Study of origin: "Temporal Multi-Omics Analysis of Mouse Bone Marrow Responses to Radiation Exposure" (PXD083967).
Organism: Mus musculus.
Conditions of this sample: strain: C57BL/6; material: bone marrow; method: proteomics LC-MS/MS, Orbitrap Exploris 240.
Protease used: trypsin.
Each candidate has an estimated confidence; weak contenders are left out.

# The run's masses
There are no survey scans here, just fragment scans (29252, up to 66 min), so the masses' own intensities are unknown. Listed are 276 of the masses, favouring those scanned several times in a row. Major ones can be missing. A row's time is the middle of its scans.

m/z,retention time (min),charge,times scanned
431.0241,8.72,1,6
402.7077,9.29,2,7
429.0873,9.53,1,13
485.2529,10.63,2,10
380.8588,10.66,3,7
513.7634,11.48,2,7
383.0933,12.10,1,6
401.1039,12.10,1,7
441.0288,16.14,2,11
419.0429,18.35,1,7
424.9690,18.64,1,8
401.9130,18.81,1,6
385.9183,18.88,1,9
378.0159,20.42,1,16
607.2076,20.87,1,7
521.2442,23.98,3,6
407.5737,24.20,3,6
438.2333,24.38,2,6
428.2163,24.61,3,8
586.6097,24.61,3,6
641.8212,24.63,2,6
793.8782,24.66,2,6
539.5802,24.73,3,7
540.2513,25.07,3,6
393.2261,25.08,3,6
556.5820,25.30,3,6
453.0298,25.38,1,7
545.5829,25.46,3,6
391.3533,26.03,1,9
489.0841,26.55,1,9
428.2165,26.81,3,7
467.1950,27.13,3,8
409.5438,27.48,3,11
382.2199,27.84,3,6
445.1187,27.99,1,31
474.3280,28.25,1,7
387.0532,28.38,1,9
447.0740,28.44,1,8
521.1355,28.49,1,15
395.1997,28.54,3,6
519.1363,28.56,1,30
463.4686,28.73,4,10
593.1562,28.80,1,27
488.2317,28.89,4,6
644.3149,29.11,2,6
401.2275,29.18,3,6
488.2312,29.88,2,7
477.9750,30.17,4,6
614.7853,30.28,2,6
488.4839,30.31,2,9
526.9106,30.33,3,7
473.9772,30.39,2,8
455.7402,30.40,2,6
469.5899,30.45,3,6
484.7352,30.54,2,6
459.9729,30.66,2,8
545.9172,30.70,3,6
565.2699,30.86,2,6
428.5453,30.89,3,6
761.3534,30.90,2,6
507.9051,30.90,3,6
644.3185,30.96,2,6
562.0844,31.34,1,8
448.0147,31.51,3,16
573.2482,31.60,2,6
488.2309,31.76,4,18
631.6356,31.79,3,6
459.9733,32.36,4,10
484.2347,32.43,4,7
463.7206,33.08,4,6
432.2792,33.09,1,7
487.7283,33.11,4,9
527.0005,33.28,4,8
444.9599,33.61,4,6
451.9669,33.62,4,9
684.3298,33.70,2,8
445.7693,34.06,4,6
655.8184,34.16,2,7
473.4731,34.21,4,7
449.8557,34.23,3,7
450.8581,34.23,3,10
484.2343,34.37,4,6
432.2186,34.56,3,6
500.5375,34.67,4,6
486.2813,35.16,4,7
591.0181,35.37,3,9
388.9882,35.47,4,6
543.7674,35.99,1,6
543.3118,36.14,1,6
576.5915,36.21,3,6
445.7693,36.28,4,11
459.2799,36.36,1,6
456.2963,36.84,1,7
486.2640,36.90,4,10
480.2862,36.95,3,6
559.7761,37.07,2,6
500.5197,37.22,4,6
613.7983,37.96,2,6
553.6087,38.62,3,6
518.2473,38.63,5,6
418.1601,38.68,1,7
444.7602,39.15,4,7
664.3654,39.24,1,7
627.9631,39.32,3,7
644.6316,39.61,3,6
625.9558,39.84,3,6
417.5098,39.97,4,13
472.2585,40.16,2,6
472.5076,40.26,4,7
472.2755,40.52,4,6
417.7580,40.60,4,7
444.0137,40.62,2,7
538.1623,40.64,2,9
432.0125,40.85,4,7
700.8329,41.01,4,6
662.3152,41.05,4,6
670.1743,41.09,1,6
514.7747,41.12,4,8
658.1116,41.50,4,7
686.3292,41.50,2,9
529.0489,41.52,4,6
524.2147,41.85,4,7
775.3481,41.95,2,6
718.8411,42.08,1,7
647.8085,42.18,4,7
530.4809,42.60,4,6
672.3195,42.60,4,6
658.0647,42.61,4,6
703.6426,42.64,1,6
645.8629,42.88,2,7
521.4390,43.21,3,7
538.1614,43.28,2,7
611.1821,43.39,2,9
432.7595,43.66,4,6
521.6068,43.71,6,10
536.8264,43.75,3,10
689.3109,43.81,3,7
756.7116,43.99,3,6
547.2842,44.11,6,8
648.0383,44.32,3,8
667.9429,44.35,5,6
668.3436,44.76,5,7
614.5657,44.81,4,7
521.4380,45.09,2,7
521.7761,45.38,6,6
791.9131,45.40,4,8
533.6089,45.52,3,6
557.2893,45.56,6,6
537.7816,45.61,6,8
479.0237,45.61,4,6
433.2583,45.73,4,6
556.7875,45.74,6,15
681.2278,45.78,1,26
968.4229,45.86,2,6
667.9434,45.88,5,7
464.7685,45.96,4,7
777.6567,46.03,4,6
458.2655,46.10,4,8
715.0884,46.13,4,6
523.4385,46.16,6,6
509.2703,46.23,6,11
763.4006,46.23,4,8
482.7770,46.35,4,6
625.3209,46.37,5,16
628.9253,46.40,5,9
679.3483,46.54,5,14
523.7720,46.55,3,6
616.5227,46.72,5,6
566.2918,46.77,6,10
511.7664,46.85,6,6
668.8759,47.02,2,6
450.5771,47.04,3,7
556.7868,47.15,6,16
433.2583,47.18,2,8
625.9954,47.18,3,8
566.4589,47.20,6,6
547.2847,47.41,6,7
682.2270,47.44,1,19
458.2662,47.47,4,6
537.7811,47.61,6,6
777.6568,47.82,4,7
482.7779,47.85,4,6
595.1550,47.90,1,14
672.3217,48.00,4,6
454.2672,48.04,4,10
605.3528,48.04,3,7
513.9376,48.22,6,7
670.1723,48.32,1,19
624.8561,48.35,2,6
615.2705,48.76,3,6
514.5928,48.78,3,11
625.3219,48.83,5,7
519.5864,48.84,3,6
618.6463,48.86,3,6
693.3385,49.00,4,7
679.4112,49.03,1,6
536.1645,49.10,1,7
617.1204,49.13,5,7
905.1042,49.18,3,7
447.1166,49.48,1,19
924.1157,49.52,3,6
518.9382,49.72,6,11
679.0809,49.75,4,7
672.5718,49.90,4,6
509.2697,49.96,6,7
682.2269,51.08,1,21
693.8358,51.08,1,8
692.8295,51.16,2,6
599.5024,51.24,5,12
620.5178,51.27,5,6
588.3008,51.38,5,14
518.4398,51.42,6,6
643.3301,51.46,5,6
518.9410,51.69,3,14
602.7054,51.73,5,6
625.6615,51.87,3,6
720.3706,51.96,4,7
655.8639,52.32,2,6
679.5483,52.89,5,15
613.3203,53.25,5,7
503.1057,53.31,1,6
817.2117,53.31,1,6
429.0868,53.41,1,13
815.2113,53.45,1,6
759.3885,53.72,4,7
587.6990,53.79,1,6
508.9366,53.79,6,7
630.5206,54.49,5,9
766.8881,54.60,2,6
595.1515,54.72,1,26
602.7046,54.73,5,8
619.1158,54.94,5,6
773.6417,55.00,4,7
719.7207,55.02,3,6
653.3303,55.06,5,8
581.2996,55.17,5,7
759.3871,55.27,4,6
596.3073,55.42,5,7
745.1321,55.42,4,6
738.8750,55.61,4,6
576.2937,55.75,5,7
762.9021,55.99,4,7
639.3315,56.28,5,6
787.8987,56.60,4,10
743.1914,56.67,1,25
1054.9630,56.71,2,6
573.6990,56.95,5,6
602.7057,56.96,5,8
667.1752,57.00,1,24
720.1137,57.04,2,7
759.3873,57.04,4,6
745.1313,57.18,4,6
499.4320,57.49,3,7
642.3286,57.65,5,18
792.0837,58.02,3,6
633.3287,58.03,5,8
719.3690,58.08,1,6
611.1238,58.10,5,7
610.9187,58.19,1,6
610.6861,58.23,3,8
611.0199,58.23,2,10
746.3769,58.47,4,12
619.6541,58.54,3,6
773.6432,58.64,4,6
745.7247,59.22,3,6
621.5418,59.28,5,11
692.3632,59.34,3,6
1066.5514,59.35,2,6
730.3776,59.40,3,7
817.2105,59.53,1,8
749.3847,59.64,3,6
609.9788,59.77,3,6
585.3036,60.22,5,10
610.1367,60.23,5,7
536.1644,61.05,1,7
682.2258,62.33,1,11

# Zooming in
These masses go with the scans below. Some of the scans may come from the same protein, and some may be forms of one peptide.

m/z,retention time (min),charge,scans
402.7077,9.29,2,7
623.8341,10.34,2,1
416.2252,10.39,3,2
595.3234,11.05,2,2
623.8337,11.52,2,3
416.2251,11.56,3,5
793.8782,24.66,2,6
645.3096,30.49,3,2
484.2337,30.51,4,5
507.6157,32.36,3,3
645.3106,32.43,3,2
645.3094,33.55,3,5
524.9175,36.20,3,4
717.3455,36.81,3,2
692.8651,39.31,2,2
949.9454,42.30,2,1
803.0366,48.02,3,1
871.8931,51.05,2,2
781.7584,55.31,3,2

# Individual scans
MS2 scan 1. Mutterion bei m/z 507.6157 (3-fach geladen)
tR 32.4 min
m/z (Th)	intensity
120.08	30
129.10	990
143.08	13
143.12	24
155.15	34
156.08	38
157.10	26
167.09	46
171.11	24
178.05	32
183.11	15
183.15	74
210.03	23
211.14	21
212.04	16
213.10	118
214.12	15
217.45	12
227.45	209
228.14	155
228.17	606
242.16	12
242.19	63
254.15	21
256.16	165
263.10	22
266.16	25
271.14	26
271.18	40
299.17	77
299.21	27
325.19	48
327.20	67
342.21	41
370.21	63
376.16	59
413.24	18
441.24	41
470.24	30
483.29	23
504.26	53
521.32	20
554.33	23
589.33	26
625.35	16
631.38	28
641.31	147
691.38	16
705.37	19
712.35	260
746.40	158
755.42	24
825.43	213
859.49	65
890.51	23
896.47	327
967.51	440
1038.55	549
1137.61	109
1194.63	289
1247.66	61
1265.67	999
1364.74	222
Peptide: LNVGGLAH(cam)EVLWR 0.35 or LNVGGLAHE(cam)VLWR 0.20
Marked peaks for the leading candidate: [(228.14, "b2"), (299.21, "a3"), (327.20, "b3"), (441.24, "b5"), (554.33, "b6"), (896.47, "y6"), (967.51, "y7"), (1137.61, "y9"), (1194.63, "y10")]

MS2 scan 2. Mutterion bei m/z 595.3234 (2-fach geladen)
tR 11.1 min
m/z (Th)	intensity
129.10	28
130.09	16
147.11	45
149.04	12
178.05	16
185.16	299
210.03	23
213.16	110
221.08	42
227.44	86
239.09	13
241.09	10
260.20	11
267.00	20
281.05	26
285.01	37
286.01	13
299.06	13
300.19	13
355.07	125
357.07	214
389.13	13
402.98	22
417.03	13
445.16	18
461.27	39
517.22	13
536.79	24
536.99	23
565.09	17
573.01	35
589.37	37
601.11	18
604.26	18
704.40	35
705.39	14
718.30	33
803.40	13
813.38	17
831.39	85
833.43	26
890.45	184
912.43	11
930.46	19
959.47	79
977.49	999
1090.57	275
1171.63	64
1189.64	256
Peptide: VLSGEDKSNIK 0.99
Marked peaks: [(129.10, "y1-18"), (130.09, "y1-17"), (147.11, "y1"), (185.16, "a2"), (213.16, "b2"), (260.20, "y2"), (300.19, "b3"), (389.13, "int. SGED"), (461.27, "y4"), (536.79, "y10-18^2"), (589.37, "y5"), (704.40, "y6"), (833.43, "y7"), (890.45, "y8"), (912.43, "b9-18"), (930.46, "b9"), (959.47, "y9-18"), (977.49, "y9"), (1090.57, "y10"), (1189.64, "prec")]

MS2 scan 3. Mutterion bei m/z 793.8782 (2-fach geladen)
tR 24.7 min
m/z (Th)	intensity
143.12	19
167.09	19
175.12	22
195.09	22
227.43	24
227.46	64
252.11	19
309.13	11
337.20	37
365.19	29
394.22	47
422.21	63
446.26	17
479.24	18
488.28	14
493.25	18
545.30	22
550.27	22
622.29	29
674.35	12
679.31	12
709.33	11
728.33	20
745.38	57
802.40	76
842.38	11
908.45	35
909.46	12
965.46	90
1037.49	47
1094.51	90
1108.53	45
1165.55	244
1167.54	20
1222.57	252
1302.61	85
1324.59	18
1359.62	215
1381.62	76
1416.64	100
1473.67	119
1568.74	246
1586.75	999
Peptide: IGGHGAEYGAE(cam)ALER 0.40 or IGGHGAEYGAEALE(cam)R 0.35
Marked peaks for the leading candidate: [(143.12, "a2"), (167.09, "int. GH-28"), (175.12, "y1"), (195.09, "int. GH"), (252.11, "int. GGH"), (309.13, "int. GGHG"), (337.20, "a4"), (365.19, "b4"), (394.22, "a5"), (422.21, "b5"), (488.28, "y4"), (493.25, "b6"), (622.29, "b7"), (674.35, "y5"), (728.33, "y14-18^2"), (745.38, "y6"), (802.40, "y7"), (842.38, "b9"), (965.46, "y8"), (1094.51, "y9"), (1165.55, "y10"), (1222.57, "y11"), (1359.62, "y12"), (1416.64, "y13"), (1473.67, "y14"), (1586.75, "prec")]

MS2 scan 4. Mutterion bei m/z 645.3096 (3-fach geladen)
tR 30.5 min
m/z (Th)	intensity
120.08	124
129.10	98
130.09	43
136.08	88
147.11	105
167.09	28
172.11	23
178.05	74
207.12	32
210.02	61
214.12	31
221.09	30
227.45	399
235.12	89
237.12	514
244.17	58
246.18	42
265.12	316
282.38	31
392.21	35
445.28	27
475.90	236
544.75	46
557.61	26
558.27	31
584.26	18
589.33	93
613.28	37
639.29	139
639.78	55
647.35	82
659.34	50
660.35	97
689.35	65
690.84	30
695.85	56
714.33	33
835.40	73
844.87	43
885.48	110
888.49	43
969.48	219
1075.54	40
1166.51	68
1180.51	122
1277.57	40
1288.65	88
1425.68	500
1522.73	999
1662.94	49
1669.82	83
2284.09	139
Peptide: TYFPHFD(cam)VSHGSAQVKG 0.25 or TYFPH(cam)FDVSHGSAQVKG 0.10
Marked peaks for the leading candidate: [(120.08, "immonium F"), (136.08, "immonium Y"), (207.12, "int. PH-28"), (235.12, "int. PH"), (237.12, "a2"), (265.12, "b2"), (392.21, "y8^2"), (589.33, "y6"), (835.40, "y15^2"), (1288.65, "y12"), (1425.68, "y13"), (1522.73, "y14"), (1669.82, "y15")]

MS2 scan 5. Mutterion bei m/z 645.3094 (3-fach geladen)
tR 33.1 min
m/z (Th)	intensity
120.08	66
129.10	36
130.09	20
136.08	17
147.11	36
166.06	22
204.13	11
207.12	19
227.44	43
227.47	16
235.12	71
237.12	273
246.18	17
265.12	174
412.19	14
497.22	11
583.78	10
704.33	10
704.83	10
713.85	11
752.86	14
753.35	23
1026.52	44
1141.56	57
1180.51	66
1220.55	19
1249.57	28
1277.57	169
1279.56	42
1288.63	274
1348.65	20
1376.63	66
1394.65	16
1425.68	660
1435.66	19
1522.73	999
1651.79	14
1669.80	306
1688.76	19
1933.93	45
Peptide: TYFPHFDVSH(cam)GSAQVKG 0.35
Marked peaks: [(120.08, "immonium F"), (136.08, "immonium Y"), (204.13, "y2"), (207.12, "int. PH-28"), (235.12, "int. PH"), (237.12, "a2"), (265.12, "b2"), (412.19, "b3"), (497.22, "int. PHFD"), (704.33, "y13-18^2"), (704.83, "y13-17^2"), (752.86, "y14-18^2"), (753.35, "y14-17^2"), (1026.52, "y10"), (1141.56, "y11"), (1288.63, "y12"), (1425.68, "y13"), (1522.73, "y14"), (1651.79, "y15-18"), (1669.80, "y15")]

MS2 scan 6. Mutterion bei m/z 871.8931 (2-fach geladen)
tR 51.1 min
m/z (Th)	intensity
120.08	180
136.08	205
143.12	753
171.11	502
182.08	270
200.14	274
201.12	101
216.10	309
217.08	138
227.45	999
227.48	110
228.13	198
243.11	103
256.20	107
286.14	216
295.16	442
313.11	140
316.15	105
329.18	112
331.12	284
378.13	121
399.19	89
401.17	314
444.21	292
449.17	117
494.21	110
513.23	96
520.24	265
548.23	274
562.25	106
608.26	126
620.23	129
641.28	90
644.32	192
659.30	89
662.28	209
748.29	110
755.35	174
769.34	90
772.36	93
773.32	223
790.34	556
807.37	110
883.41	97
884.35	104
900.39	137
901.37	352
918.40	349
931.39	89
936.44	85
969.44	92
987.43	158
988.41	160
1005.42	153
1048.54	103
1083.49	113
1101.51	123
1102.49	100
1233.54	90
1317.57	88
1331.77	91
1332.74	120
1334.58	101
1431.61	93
Peptide: AVDDFNQQSLDTNLY 0.99
Marked peaks: [(120.08, "immonium F"), (136.08, "immonium Y"), (143.12, "a2"), (171.11, "b2"), (182.08, "y1"), (200.14, "int. NL-28"), (201.12, "int. SL"), (216.10, "int. QS"), (217.08, "int. DT"), (228.13, "int. NL"), (243.11, "int. NQ"), (286.14, "b3"), (295.16, "y2"), (313.11, "int. DTN-18"), (316.15, "int. SLD"), (329.18, "int. QSL"), (331.12, "int. DTN"), (378.13, "int. DDF"), (401.17, "b4"), (444.21, "int. QSLD"), (520.24, "a5"), (548.23, "b5"), (608.26, "y5-17"), (662.28, "b6"), (773.32, "b7-17"), (790.34, "b7"), (900.39, "b8-18"), (901.37, "b8-17"), (918.40, "b8"), (936.44, "y8-17"), (987.43, "b9-18"), (988.41, "b9-17"), (1005.42, "b9"), (1233.54, "b11"), (1317.57, "b12-17"), (1334.58, "b12"), (1431.61, "b13-17")]

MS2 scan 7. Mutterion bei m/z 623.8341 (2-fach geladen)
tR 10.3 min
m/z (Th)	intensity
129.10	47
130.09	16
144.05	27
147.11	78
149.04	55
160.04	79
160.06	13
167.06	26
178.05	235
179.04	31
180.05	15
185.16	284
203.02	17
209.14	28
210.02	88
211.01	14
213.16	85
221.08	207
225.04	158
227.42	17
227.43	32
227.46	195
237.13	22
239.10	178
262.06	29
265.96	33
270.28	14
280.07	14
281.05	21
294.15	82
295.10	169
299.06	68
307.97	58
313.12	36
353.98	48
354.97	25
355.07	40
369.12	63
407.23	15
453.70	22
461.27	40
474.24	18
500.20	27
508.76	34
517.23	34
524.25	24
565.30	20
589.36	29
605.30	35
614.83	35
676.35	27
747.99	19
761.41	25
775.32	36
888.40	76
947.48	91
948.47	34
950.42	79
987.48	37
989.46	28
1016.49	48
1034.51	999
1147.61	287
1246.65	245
Against scan 2, the neutral mass is about 57.02 Da heavier. Shared peaks include scan 2's b2, y1, y4 and y5. Moved by the same mass: scan 2's b9 to 987.48, y6 to 761.41, y8 to 947.48, y9 to 1034.51, y10 to 1147.61.
Peptide: VLSGED(cam)KSNIK 0.70
Marked peaks: [(129.10, "y1-18"), (130.09, "y1-17"), (147.11, "y1"), (185.16, "a2"), (213.16, "b2"), (461.27, "y4"), (474.24, "y8^2"), (508.76, "y9-18^2"), (517.23, "int. ED(cam)KS"), (565.30, "y10-18^2"), (589.36, "y5"), (614.83, "prec-18^2"), (761.41, "y6"), (947.48, "y8"), (987.48, "b9"), (1016.49, "y9-18"), (1034.51, "y9"), (1147.61, "y10"), (1246.65, "prec")]

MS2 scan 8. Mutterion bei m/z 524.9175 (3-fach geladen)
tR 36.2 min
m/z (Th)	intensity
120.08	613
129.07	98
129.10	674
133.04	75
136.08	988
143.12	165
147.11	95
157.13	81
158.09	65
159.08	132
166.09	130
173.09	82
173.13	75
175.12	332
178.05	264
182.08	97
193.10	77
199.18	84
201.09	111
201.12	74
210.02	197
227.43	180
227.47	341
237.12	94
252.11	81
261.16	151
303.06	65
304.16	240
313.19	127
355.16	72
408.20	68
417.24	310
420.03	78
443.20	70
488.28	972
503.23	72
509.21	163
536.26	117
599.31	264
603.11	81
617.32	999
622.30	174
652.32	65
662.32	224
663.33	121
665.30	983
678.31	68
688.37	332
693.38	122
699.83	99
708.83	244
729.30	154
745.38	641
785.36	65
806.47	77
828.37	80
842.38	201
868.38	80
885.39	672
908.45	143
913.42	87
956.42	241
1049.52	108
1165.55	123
Peptide: (carb)-IGGHGAEYGAEALER 0.85
Marked peaks: [(129.07, "int. GA"), (129.10, "a1"), (136.08, "immonium Y"), (158.09, "y1-17"), (173.09, "int. AE-28"), (175.12, "y1"), (201.09, "int. AE"), (252.11, "int. GGH"), (304.16, "y2"), (408.20, "b4"), (417.24, "y3"), (443.20, "b9^2"), (488.28, "y4"), (536.26, "b6"), (599.31, "y5-18"), (617.32, "y5"), (665.30, "b7"), (688.37, "y6"), (699.83, "b14^2"), (708.83, "y14^2"), (745.38, "y7"), (828.37, "b8"), (885.39, "b9"), (908.45, "y8"), (956.42, "b10"), (1165.55, "y11")]

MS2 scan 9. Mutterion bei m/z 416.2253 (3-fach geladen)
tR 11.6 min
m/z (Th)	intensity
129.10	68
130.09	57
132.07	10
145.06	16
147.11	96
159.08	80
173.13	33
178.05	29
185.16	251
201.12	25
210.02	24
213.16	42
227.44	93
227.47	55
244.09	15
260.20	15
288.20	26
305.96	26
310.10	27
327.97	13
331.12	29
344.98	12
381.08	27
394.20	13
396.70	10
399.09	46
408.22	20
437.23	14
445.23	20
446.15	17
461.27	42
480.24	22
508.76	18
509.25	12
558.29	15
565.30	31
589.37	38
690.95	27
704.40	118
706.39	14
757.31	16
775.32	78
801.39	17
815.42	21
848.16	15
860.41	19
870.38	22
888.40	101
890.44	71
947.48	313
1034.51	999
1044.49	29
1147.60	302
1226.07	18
Relative to scan 2, this peptide measures about 57.02 Da heavier. The peaks in common include that scan's b2, y1, y2, y4, y5 and y6. Shifted by that mass: that scan's y8 to 947.48, y9 to 1034.51, y10 to 1147.60.
Peptide: VLSGE(cam)DKSNIK 0.70
Marked peaks: [(129.10, "y1-18"), (130.09, "y1-17"), (145.06, "int. SG"), (147.11, "y1"), (173.13, "int. LS-28"), (185.16, "a2"), (201.12, "int. LS"), (213.16, "b2"), (244.09, "int. GE(cam)"), (260.20, "y2"), (331.12, "int. SGE(cam)"), (446.15, "int. SGE(cam)D"), (461.27, "y4"), (508.76, "y9-18^2"), (509.25, "y9-17^2"), (565.30, "y10-18^2"), (589.37, "y5"), (704.40, "y6"), (947.48, "y8"), (1034.51, "y9"), (1147.60, "y10")]

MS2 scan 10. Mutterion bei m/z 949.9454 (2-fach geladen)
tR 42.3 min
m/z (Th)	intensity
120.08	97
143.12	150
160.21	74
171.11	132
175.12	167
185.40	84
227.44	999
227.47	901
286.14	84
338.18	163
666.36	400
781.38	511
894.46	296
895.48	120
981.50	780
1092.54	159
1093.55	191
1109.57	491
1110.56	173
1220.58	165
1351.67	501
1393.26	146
Relative to scan 6, this peptide measures about 156.10 Da heavier. The peaks in common include that scan's b2 and b3. Shifted by that mass: scan 6's y1 to 338.18 (y2 here).
Peptide: AVDDFNQQSLDTNLYR 0.99
Marked peaks: [(120.08, "immonium F"), (143.12, "a2"), (171.11, "b2"), (175.12, "y1"), (286.14, "b3"), (338.18, "y2"), (666.36, "y5"), (781.38, "y6"), (894.46, "y7"), (981.50, "y8"), (1092.54, "y9-17"), (1109.57, "y9"), (1220.58, "y10-17"), (1351.67, "y11")]

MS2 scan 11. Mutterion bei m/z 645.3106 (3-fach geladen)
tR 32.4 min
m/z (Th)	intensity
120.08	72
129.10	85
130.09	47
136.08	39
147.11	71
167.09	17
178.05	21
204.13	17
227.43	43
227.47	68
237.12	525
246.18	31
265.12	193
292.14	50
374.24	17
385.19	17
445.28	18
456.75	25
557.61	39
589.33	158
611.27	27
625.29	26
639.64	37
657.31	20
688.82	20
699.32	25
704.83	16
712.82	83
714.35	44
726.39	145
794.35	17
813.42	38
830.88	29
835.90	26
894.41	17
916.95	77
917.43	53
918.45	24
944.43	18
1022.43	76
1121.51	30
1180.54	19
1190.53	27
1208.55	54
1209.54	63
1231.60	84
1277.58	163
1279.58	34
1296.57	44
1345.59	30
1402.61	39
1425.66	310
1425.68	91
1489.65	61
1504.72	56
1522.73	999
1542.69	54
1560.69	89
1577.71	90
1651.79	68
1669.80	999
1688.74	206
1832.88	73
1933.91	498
Peptide: TYFPH(cam)FDVSHGSAQVKG 0.35
Marked peaks: [(120.08, "immonium F"), (136.08, "immonium Y"), (204.13, "y2"), (237.12, "a2"), (265.12, "b2"), (292.14, "int. PH(cam)"), (589.33, "y6"), (704.83, "y13-17^2"), (1231.60, "y12"), (1345.59, "b11"), (1425.68, "y13"), (1504.72, "y14-18"), (1522.73, "y14"), (1651.79, "y15-18"), (1669.80, "y15"), (1832.88, "y16"), (1933.91, "prec")]

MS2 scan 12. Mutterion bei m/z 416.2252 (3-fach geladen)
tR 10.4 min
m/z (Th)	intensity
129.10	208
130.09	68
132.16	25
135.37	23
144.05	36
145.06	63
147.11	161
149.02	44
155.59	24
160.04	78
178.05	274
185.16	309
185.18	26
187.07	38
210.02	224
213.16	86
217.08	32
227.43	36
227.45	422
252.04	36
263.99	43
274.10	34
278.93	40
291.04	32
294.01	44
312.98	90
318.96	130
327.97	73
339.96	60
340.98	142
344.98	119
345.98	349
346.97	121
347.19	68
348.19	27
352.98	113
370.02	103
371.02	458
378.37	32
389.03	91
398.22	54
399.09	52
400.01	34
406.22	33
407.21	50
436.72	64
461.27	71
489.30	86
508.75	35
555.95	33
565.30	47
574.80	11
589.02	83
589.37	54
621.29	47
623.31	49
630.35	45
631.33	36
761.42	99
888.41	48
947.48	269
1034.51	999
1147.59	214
Relative to scan 2, the neutral mass is about 57.02 Da heavier. Recurring here: scan 2's b2, y1, y4 and y5. Moved by the same mass: scan 2's y6 to 761.42, y8 to 947.48, y9 to 1034.51, y10 to 1147.59.
Peptide: VLSGED(cam)KSNIK 0.70
Marked peaks: [(129.10, "y1-18"), (130.09, "y1-17"), (147.11, "y1"), (185.16, "a2"), (213.16, "b2"), (274.10, "int. SGE"), (436.72, "y7-18^2"), (461.27, "y4"), (508.75, "y9-18^2"), (565.30, "y10-18^2"), (589.37, "y5"), (761.42, "y6"), (947.48, "y8"), (1034.51, "y9"), (1147.59, "y10")]

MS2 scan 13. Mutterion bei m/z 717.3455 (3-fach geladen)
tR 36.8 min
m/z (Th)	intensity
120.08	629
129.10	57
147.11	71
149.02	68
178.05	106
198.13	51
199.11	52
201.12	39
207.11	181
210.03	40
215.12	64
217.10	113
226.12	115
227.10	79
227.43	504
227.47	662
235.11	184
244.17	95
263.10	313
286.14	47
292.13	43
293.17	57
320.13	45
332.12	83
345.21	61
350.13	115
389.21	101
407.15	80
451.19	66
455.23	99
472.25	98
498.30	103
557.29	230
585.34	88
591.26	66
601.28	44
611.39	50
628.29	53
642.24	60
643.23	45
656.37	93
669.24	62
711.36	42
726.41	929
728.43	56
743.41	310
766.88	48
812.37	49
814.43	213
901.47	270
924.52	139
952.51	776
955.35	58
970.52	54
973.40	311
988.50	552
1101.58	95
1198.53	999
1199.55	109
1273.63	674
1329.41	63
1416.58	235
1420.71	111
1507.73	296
Peptide: RLLDLDPEPQGDEDPDTPK 0.99
Marked peaks: [(129.10, "y1-18"), (147.11, "y1"), (244.17, "y2"), (345.21, "y3"), (498.30, "b4"), (557.29, "y5"), (591.26, "y11-17^2"), (611.39, "b5"), (642.24, "int. PQGDED"), (726.41, "b6"), (924.52, "a8"), (952.51, "b8"), (973.40, "y9"), (1198.53, "y11")]

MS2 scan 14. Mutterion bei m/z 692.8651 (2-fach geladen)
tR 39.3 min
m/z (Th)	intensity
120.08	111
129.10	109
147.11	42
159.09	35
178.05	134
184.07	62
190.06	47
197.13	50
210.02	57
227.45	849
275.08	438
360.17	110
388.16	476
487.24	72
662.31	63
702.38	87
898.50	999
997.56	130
Peptide: (cam)-C(cam)GLVPVLAENQK 0.40
Marked peaks: [(129.10, "y1-18"), (147.11, "y1"), (190.06, "a1"), (197.13, "int. VP"), (275.08, "b2"), (360.17, "a3"), (388.16, "b3"), (702.38, "y6"), (898.50, "y8"), (997.56, "y9")]

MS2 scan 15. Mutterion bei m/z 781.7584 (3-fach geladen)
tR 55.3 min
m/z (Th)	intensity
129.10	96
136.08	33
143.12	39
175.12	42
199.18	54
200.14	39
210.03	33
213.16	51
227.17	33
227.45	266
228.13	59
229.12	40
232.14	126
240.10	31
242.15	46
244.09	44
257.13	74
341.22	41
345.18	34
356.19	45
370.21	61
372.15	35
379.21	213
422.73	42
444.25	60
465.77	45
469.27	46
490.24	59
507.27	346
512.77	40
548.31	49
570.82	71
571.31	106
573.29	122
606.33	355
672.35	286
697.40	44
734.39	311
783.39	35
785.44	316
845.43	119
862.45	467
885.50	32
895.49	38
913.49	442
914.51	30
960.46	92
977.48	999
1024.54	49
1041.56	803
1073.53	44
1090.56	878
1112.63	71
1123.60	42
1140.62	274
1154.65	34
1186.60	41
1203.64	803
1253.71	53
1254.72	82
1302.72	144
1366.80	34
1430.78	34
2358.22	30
Peptide: TDKVEVLQQVLLDQQVQFGR 0.99
Marked peaks: [(175.12, "y1"), (199.18, "int. LL-28"), (200.14, "int. QV-28"), (213.16, "int. VL"), (227.17, "int. LL"), (228.13, "int. QV"), (229.12, "int. VE"), (232.14, "y2"), (242.15, "int. LQ"), (244.09, "int. DQ"), (257.13, "int. QQ"), (341.22, "int. VLQ"), (345.18, "b3"), (356.19, "int. QQV"), (370.21, "int. LQQ"), (372.15, "int. DQQ"), (379.21, "y3"), (444.25, "b4"), (469.27, "int. VLQQ"), (490.24, "y4-17"), (507.27, "y4"), (512.77, "b9-17^2"), (570.82, "b10^2"), (573.29, "b5"), (606.33, "y5"), (672.35, "b6"), (734.39, "y6"), (785.44, "b7"), (845.43, "y7-17"), (862.45, "y7"), (895.49, "b8-18"), (913.49, "b8"), (960.46, "y8-17"), (977.48, "y8"), (1024.54, "b9-17"), (1041.56, "b9"), (1073.53, "y9-17"), (1090.56, "y9"), (1112.63, "a10"), (1123.60, "b10-17"), (1140.62, "b10"), (1203.64, "y10"), (1253.71, "b11"), (1302.72, "y11"), (1366.80, "b12"), (1430.78, "y12")]

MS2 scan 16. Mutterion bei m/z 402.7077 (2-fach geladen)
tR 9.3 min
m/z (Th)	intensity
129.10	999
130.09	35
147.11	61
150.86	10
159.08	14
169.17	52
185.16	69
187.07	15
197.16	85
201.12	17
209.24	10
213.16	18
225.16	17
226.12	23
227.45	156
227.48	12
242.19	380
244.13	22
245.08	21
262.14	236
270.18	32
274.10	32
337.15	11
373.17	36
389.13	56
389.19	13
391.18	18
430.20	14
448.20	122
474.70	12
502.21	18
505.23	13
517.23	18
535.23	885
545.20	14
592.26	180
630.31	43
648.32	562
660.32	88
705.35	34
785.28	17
Peptide: no reliable match

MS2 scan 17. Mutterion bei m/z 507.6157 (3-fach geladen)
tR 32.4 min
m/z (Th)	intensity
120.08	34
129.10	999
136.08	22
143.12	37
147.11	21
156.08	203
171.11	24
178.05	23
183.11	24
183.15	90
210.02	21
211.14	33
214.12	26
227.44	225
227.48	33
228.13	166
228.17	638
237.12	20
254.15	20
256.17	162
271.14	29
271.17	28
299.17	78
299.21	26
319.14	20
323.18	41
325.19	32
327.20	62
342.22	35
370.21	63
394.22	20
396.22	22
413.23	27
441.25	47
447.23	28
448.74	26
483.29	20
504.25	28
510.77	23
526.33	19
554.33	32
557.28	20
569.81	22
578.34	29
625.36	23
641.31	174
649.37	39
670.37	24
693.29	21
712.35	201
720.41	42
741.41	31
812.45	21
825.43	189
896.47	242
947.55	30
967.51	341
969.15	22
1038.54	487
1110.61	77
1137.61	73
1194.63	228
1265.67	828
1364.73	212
Peptide: LNVGGLAHE(cam)VLWR 0.50 or LNVGGLAH(cam)EVLWR 0.10
Marked peaks for the leading candidate: [(228.13, "b2"), (299.21, "a3"), (327.20, "b3"), (441.25, "b5"), (448.74, "y6^2"), (526.33, "a6"), (554.33, "b6"), (625.36, "b7"), (741.41, "y5-18"), (896.47, "y6"), (967.51, "y7"), (1137.61, "y9"), (1194.63, "y10")]

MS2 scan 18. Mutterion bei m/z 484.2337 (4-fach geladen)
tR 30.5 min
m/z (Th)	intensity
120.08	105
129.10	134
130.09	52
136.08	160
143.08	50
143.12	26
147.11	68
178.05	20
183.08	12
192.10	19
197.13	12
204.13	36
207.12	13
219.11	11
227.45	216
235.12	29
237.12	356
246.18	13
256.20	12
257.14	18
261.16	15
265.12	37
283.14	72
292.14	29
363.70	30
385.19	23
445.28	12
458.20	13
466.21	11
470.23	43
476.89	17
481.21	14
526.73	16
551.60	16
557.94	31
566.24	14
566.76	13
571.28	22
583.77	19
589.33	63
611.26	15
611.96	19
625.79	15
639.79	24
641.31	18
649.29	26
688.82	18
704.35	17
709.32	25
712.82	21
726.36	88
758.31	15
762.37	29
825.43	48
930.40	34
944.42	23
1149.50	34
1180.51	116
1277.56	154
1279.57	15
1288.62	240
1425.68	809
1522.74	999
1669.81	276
Peptide: TYFPHFDVSH(cam)GSAQVKG 0.20 or TYFPHFD(cam)VSHGSAQVKG 0.15
Marked peaks for the leading candidate: [(120.08, "immonium F"), (136.08, "immonium Y"), (204.13, "y2"), (207.12, "int. PH-28"), (235.12, "int. PH"), (237.12, "a2"), (265.12, "b2"), (571.28, "y11^2"), (589.33, "y6"), (704.35, "y13-18^2"), (1288.62, "y12"), (1425.68, "y13"), (1522.74, "y14"), (1669.81, "y15")]

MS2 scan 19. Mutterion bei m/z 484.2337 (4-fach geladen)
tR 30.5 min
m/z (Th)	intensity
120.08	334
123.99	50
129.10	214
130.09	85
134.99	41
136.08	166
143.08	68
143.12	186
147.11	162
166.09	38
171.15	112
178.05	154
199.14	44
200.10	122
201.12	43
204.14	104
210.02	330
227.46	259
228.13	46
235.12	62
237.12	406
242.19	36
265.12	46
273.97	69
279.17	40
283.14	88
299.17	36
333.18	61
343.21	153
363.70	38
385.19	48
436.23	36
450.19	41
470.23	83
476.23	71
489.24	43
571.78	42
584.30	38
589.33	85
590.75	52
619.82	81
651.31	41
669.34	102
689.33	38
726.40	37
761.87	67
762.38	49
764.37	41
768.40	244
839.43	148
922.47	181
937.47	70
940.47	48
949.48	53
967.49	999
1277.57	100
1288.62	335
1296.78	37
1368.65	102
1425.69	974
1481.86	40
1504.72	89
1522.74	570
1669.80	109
Peptide: TYFPHFDVSH(cam)GSAQVKG 0.15 or TYFPHFD(cam)VSHGSAQVKG 0.10 or TYFPH(cam)FDVSHGSAQVKG 0.10
Marked peaks for the leading candidate: [(120.08, "immonium F"), (136.08, "immonium Y"), (204.14, "y2"), (237.12, "a2"), (265.12, "b2"), (299.17, "int. AQV"), (589.33, "y6"), (761.87, "y14^2"), (1288.62, "y12"), (1425.69, "y13"), (1504.72, "y14-18"), (1522.74, "y14"), (1669.80, "y15")]

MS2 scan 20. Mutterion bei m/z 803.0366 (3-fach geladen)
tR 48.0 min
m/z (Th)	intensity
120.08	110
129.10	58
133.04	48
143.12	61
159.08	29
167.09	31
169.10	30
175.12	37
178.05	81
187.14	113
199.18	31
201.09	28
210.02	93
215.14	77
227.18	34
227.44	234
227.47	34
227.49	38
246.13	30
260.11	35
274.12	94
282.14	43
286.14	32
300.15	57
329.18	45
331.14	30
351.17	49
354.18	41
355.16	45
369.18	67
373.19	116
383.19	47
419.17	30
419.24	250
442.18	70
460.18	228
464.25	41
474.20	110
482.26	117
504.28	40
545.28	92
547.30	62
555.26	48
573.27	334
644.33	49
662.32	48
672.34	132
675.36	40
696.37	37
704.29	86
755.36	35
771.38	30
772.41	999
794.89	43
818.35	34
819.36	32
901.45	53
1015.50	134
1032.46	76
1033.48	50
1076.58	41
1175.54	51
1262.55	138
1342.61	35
Peptide: TLNPAADSFDISC(cam)NEPGAQPFR 0.99
Marked peaks: [(120.08, "immonium F"), (133.04, "immonium C(cam)"), (169.10, "int. PA"), (175.12, "y1"), (187.14, "a2"), (215.14, "b2"), (329.18, "b3"), (354.18, "int. NPAA"), (355.16, "int. PAAD"), (373.19, "int. QPF"), (419.24, "y3"), (547.30, "y4"), (675.36, "y6"), (772.41, "y7"), (819.36, "y14^2"), (901.45, "y8"), (1015.50, "y9"), (1032.46, "b10"), (1175.54, "y10"), (1262.55, "y11")]

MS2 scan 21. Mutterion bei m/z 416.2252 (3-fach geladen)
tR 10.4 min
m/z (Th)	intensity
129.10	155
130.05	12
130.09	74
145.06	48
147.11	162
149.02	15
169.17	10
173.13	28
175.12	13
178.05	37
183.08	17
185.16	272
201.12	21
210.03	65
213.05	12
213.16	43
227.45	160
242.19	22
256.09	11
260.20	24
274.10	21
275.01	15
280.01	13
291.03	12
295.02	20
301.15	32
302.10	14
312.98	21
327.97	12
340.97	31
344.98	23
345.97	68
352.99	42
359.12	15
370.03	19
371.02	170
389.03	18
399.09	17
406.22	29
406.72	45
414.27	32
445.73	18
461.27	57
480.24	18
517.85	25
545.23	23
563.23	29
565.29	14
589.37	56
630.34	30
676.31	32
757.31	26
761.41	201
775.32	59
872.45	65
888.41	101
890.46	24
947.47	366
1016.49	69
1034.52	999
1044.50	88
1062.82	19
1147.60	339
Compared with scan 2, this peptide measures about 57.02 Da heavier. Shared peaks include scan 2's b2, y1, y2, y4 and y5. Moved by the same mass: that scan's y6 to 761.41, y7 to 890.46, y8 to 947.47, y9 to 1034.52, y10 to 1147.60.
Peptide: VLSGED(cam)KSNIK 0.70
Marked peaks: [(129.10, "y1-18"), (130.09, "y1-17"), (145.06, "int. SG"), (147.11, "y1"), (173.13, "int. LS-28"), (185.16, "a2"), (201.12, "int. LS"), (213.16, "b2"), (242.19, "y2-18"), (256.09, "int. SGE-18"), (260.20, "y2"), (274.10, "int. SGE"), (301.15, "int. D(cam)K"), (302.10, "int. ED(cam)"), (359.12, "int. GED(cam)"), (445.73, "y7^2"), (461.27, "y4"), (589.37, "y5"), (761.41, "y6"), (872.45, "y7-18"), (890.46, "y7"), (947.47, "y8"), (1016.49, "y9-18"), (1034.52, "y9"), (1147.60, "y10")]

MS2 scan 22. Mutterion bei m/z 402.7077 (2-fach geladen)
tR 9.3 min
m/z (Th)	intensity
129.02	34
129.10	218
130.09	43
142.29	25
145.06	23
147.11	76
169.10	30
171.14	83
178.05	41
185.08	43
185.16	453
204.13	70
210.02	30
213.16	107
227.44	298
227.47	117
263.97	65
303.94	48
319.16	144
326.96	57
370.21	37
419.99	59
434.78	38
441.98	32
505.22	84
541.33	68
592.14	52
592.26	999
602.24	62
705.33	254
Against scan 2, this peptide measures about 385.23 Da lighter. Shared peaks include that scan's b2 and y1. Shifted by that mass: that scan's y8 to 505.22 (y4 here), y9 to 592.26 (y5 here), y10 to 705.33 (y6 here).
Peptide: VLSGED(cam)K 0.75
Marked peaks: [(129.10, "y1-18"), (130.09, "y1-17"), (145.06, "int. SG"), (147.11, "y1"), (185.16, "a2"), (213.16, "b2"), (319.16, "y2"), (505.22, "y4"), (592.26, "y5"), (705.33, "y6")]

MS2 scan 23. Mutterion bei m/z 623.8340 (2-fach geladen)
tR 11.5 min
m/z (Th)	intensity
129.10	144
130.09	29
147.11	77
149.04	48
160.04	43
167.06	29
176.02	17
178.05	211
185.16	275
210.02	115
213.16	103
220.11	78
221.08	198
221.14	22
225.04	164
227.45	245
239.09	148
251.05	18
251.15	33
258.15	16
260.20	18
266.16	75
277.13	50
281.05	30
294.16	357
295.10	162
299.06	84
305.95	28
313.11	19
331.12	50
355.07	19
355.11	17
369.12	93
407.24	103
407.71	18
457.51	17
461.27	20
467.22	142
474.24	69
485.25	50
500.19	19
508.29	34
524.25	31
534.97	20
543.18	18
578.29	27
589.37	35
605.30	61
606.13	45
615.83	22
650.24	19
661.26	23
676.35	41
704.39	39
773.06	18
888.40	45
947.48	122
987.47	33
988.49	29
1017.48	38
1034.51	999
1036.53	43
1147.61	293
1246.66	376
Against scan 2, this peptide measures about 57.02 Da heavier. Recurring here: that scan's b2, y1, y2, y5 and y6. Shifted by that mass: scan 2's b9 to 987.47, y8 to 947.48, y9 to 1034.51.
Peptide: VLSGE(cam)DKSNIK 0.70
Marked peaks: [(129.10, "y1-18"), (130.09, "y1-17"), (147.11, "y1"), (185.16, "a2"), (213.16, "b2"), (258.15, "int. LSG"), (260.20, "y2"), (313.11, "int. SGE(cam)-18"), (331.12, "int. SGE(cam)"), (474.24, "y8^2"), (589.37, "y5"), (704.39, "y6"), (947.48, "y8"), (987.47, "b9"), (1017.48, "y9-17"), (1034.51, "y9"), (1246.66, "prec")]

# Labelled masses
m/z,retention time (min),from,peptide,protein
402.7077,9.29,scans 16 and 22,VLSGED(cam)K (uncertain),"Hba-a1, if the peptide is right"
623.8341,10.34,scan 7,VLSGED(cam)KSNIK (uncertain),"Hba-a1, if the peptide is right"
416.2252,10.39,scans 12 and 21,VLSGED(cam)KSNIK (uncertain),"Hba-a1, if the peptide is right"
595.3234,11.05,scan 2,VLSGEDKSNIK,Hba-a1
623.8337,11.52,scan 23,VLSGE(cam)DKSNIK (uncertain),"Hba-a1, if the peptide is right"
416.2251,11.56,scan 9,VLSGE(cam)DKSNIK (uncertain),"Hba-a1, if the peptide is right"
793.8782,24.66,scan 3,IGGHGAEYGAE(cam)ALER (only a guess),"Hba-a1, if the peptide is right"
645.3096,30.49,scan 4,TYFPHFD(cam)VSHGSAQVKG (only a guess),"Hba-a1, if the peptide is right"
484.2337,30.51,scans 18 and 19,TYFPHFDVSH(cam)GSAQVKG (only a guess),"Hba-a1, if the peptide is right"
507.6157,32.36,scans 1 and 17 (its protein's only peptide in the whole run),LNVGGLAHE(cam)VLWR (only a guess),"Kcnb1, if the peptide is right (rests on one peptide)"
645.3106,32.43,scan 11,TYFPH(cam)FDVSHGSAQVKG (only a guess),"Hba-a1, if the peptide is right"
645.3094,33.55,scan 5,TYFPHFDVSH(cam)GSAQVKG (only a guess),"Hba-a1, if the peptide is right"
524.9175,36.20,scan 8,(carb)-IGGHGAEYGAEALER,Hba-a1
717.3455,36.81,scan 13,RLLDLDPEPQGDEDPDTPK,Camp
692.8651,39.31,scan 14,(cam)-C(cam)GLVPVLAENQK (only a guess),"Ltf, if the peptide is right"
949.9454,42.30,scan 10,AVDDFNQQSLDTNLYR,Camp
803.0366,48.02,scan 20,TLNPAADSFDISC(cam)NEPGAQPFR,Camp
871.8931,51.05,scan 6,AVDDFNQQSLDTNLY,Camp
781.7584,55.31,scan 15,TDKVEVLQQVLLDQQVQFGR,Ltf

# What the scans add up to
- Scans 2 and 8: 2 peptides of Alpha globin 1 (Hba-a1, Q91VB8). These scans cover residues 2-12 and 18-32 of its 142 residues. Scans 3, 4, 5, 7, 9, 11, 12, 18, 19, 21, 22 and 23 may belong here too.
- Scans 6, 10, 13 and 20: 4 peptides of Cathelicidin antimicrobial peptide (Camp, P51437). These scans cover residues 39-72 and 110-131 of its 172 residues.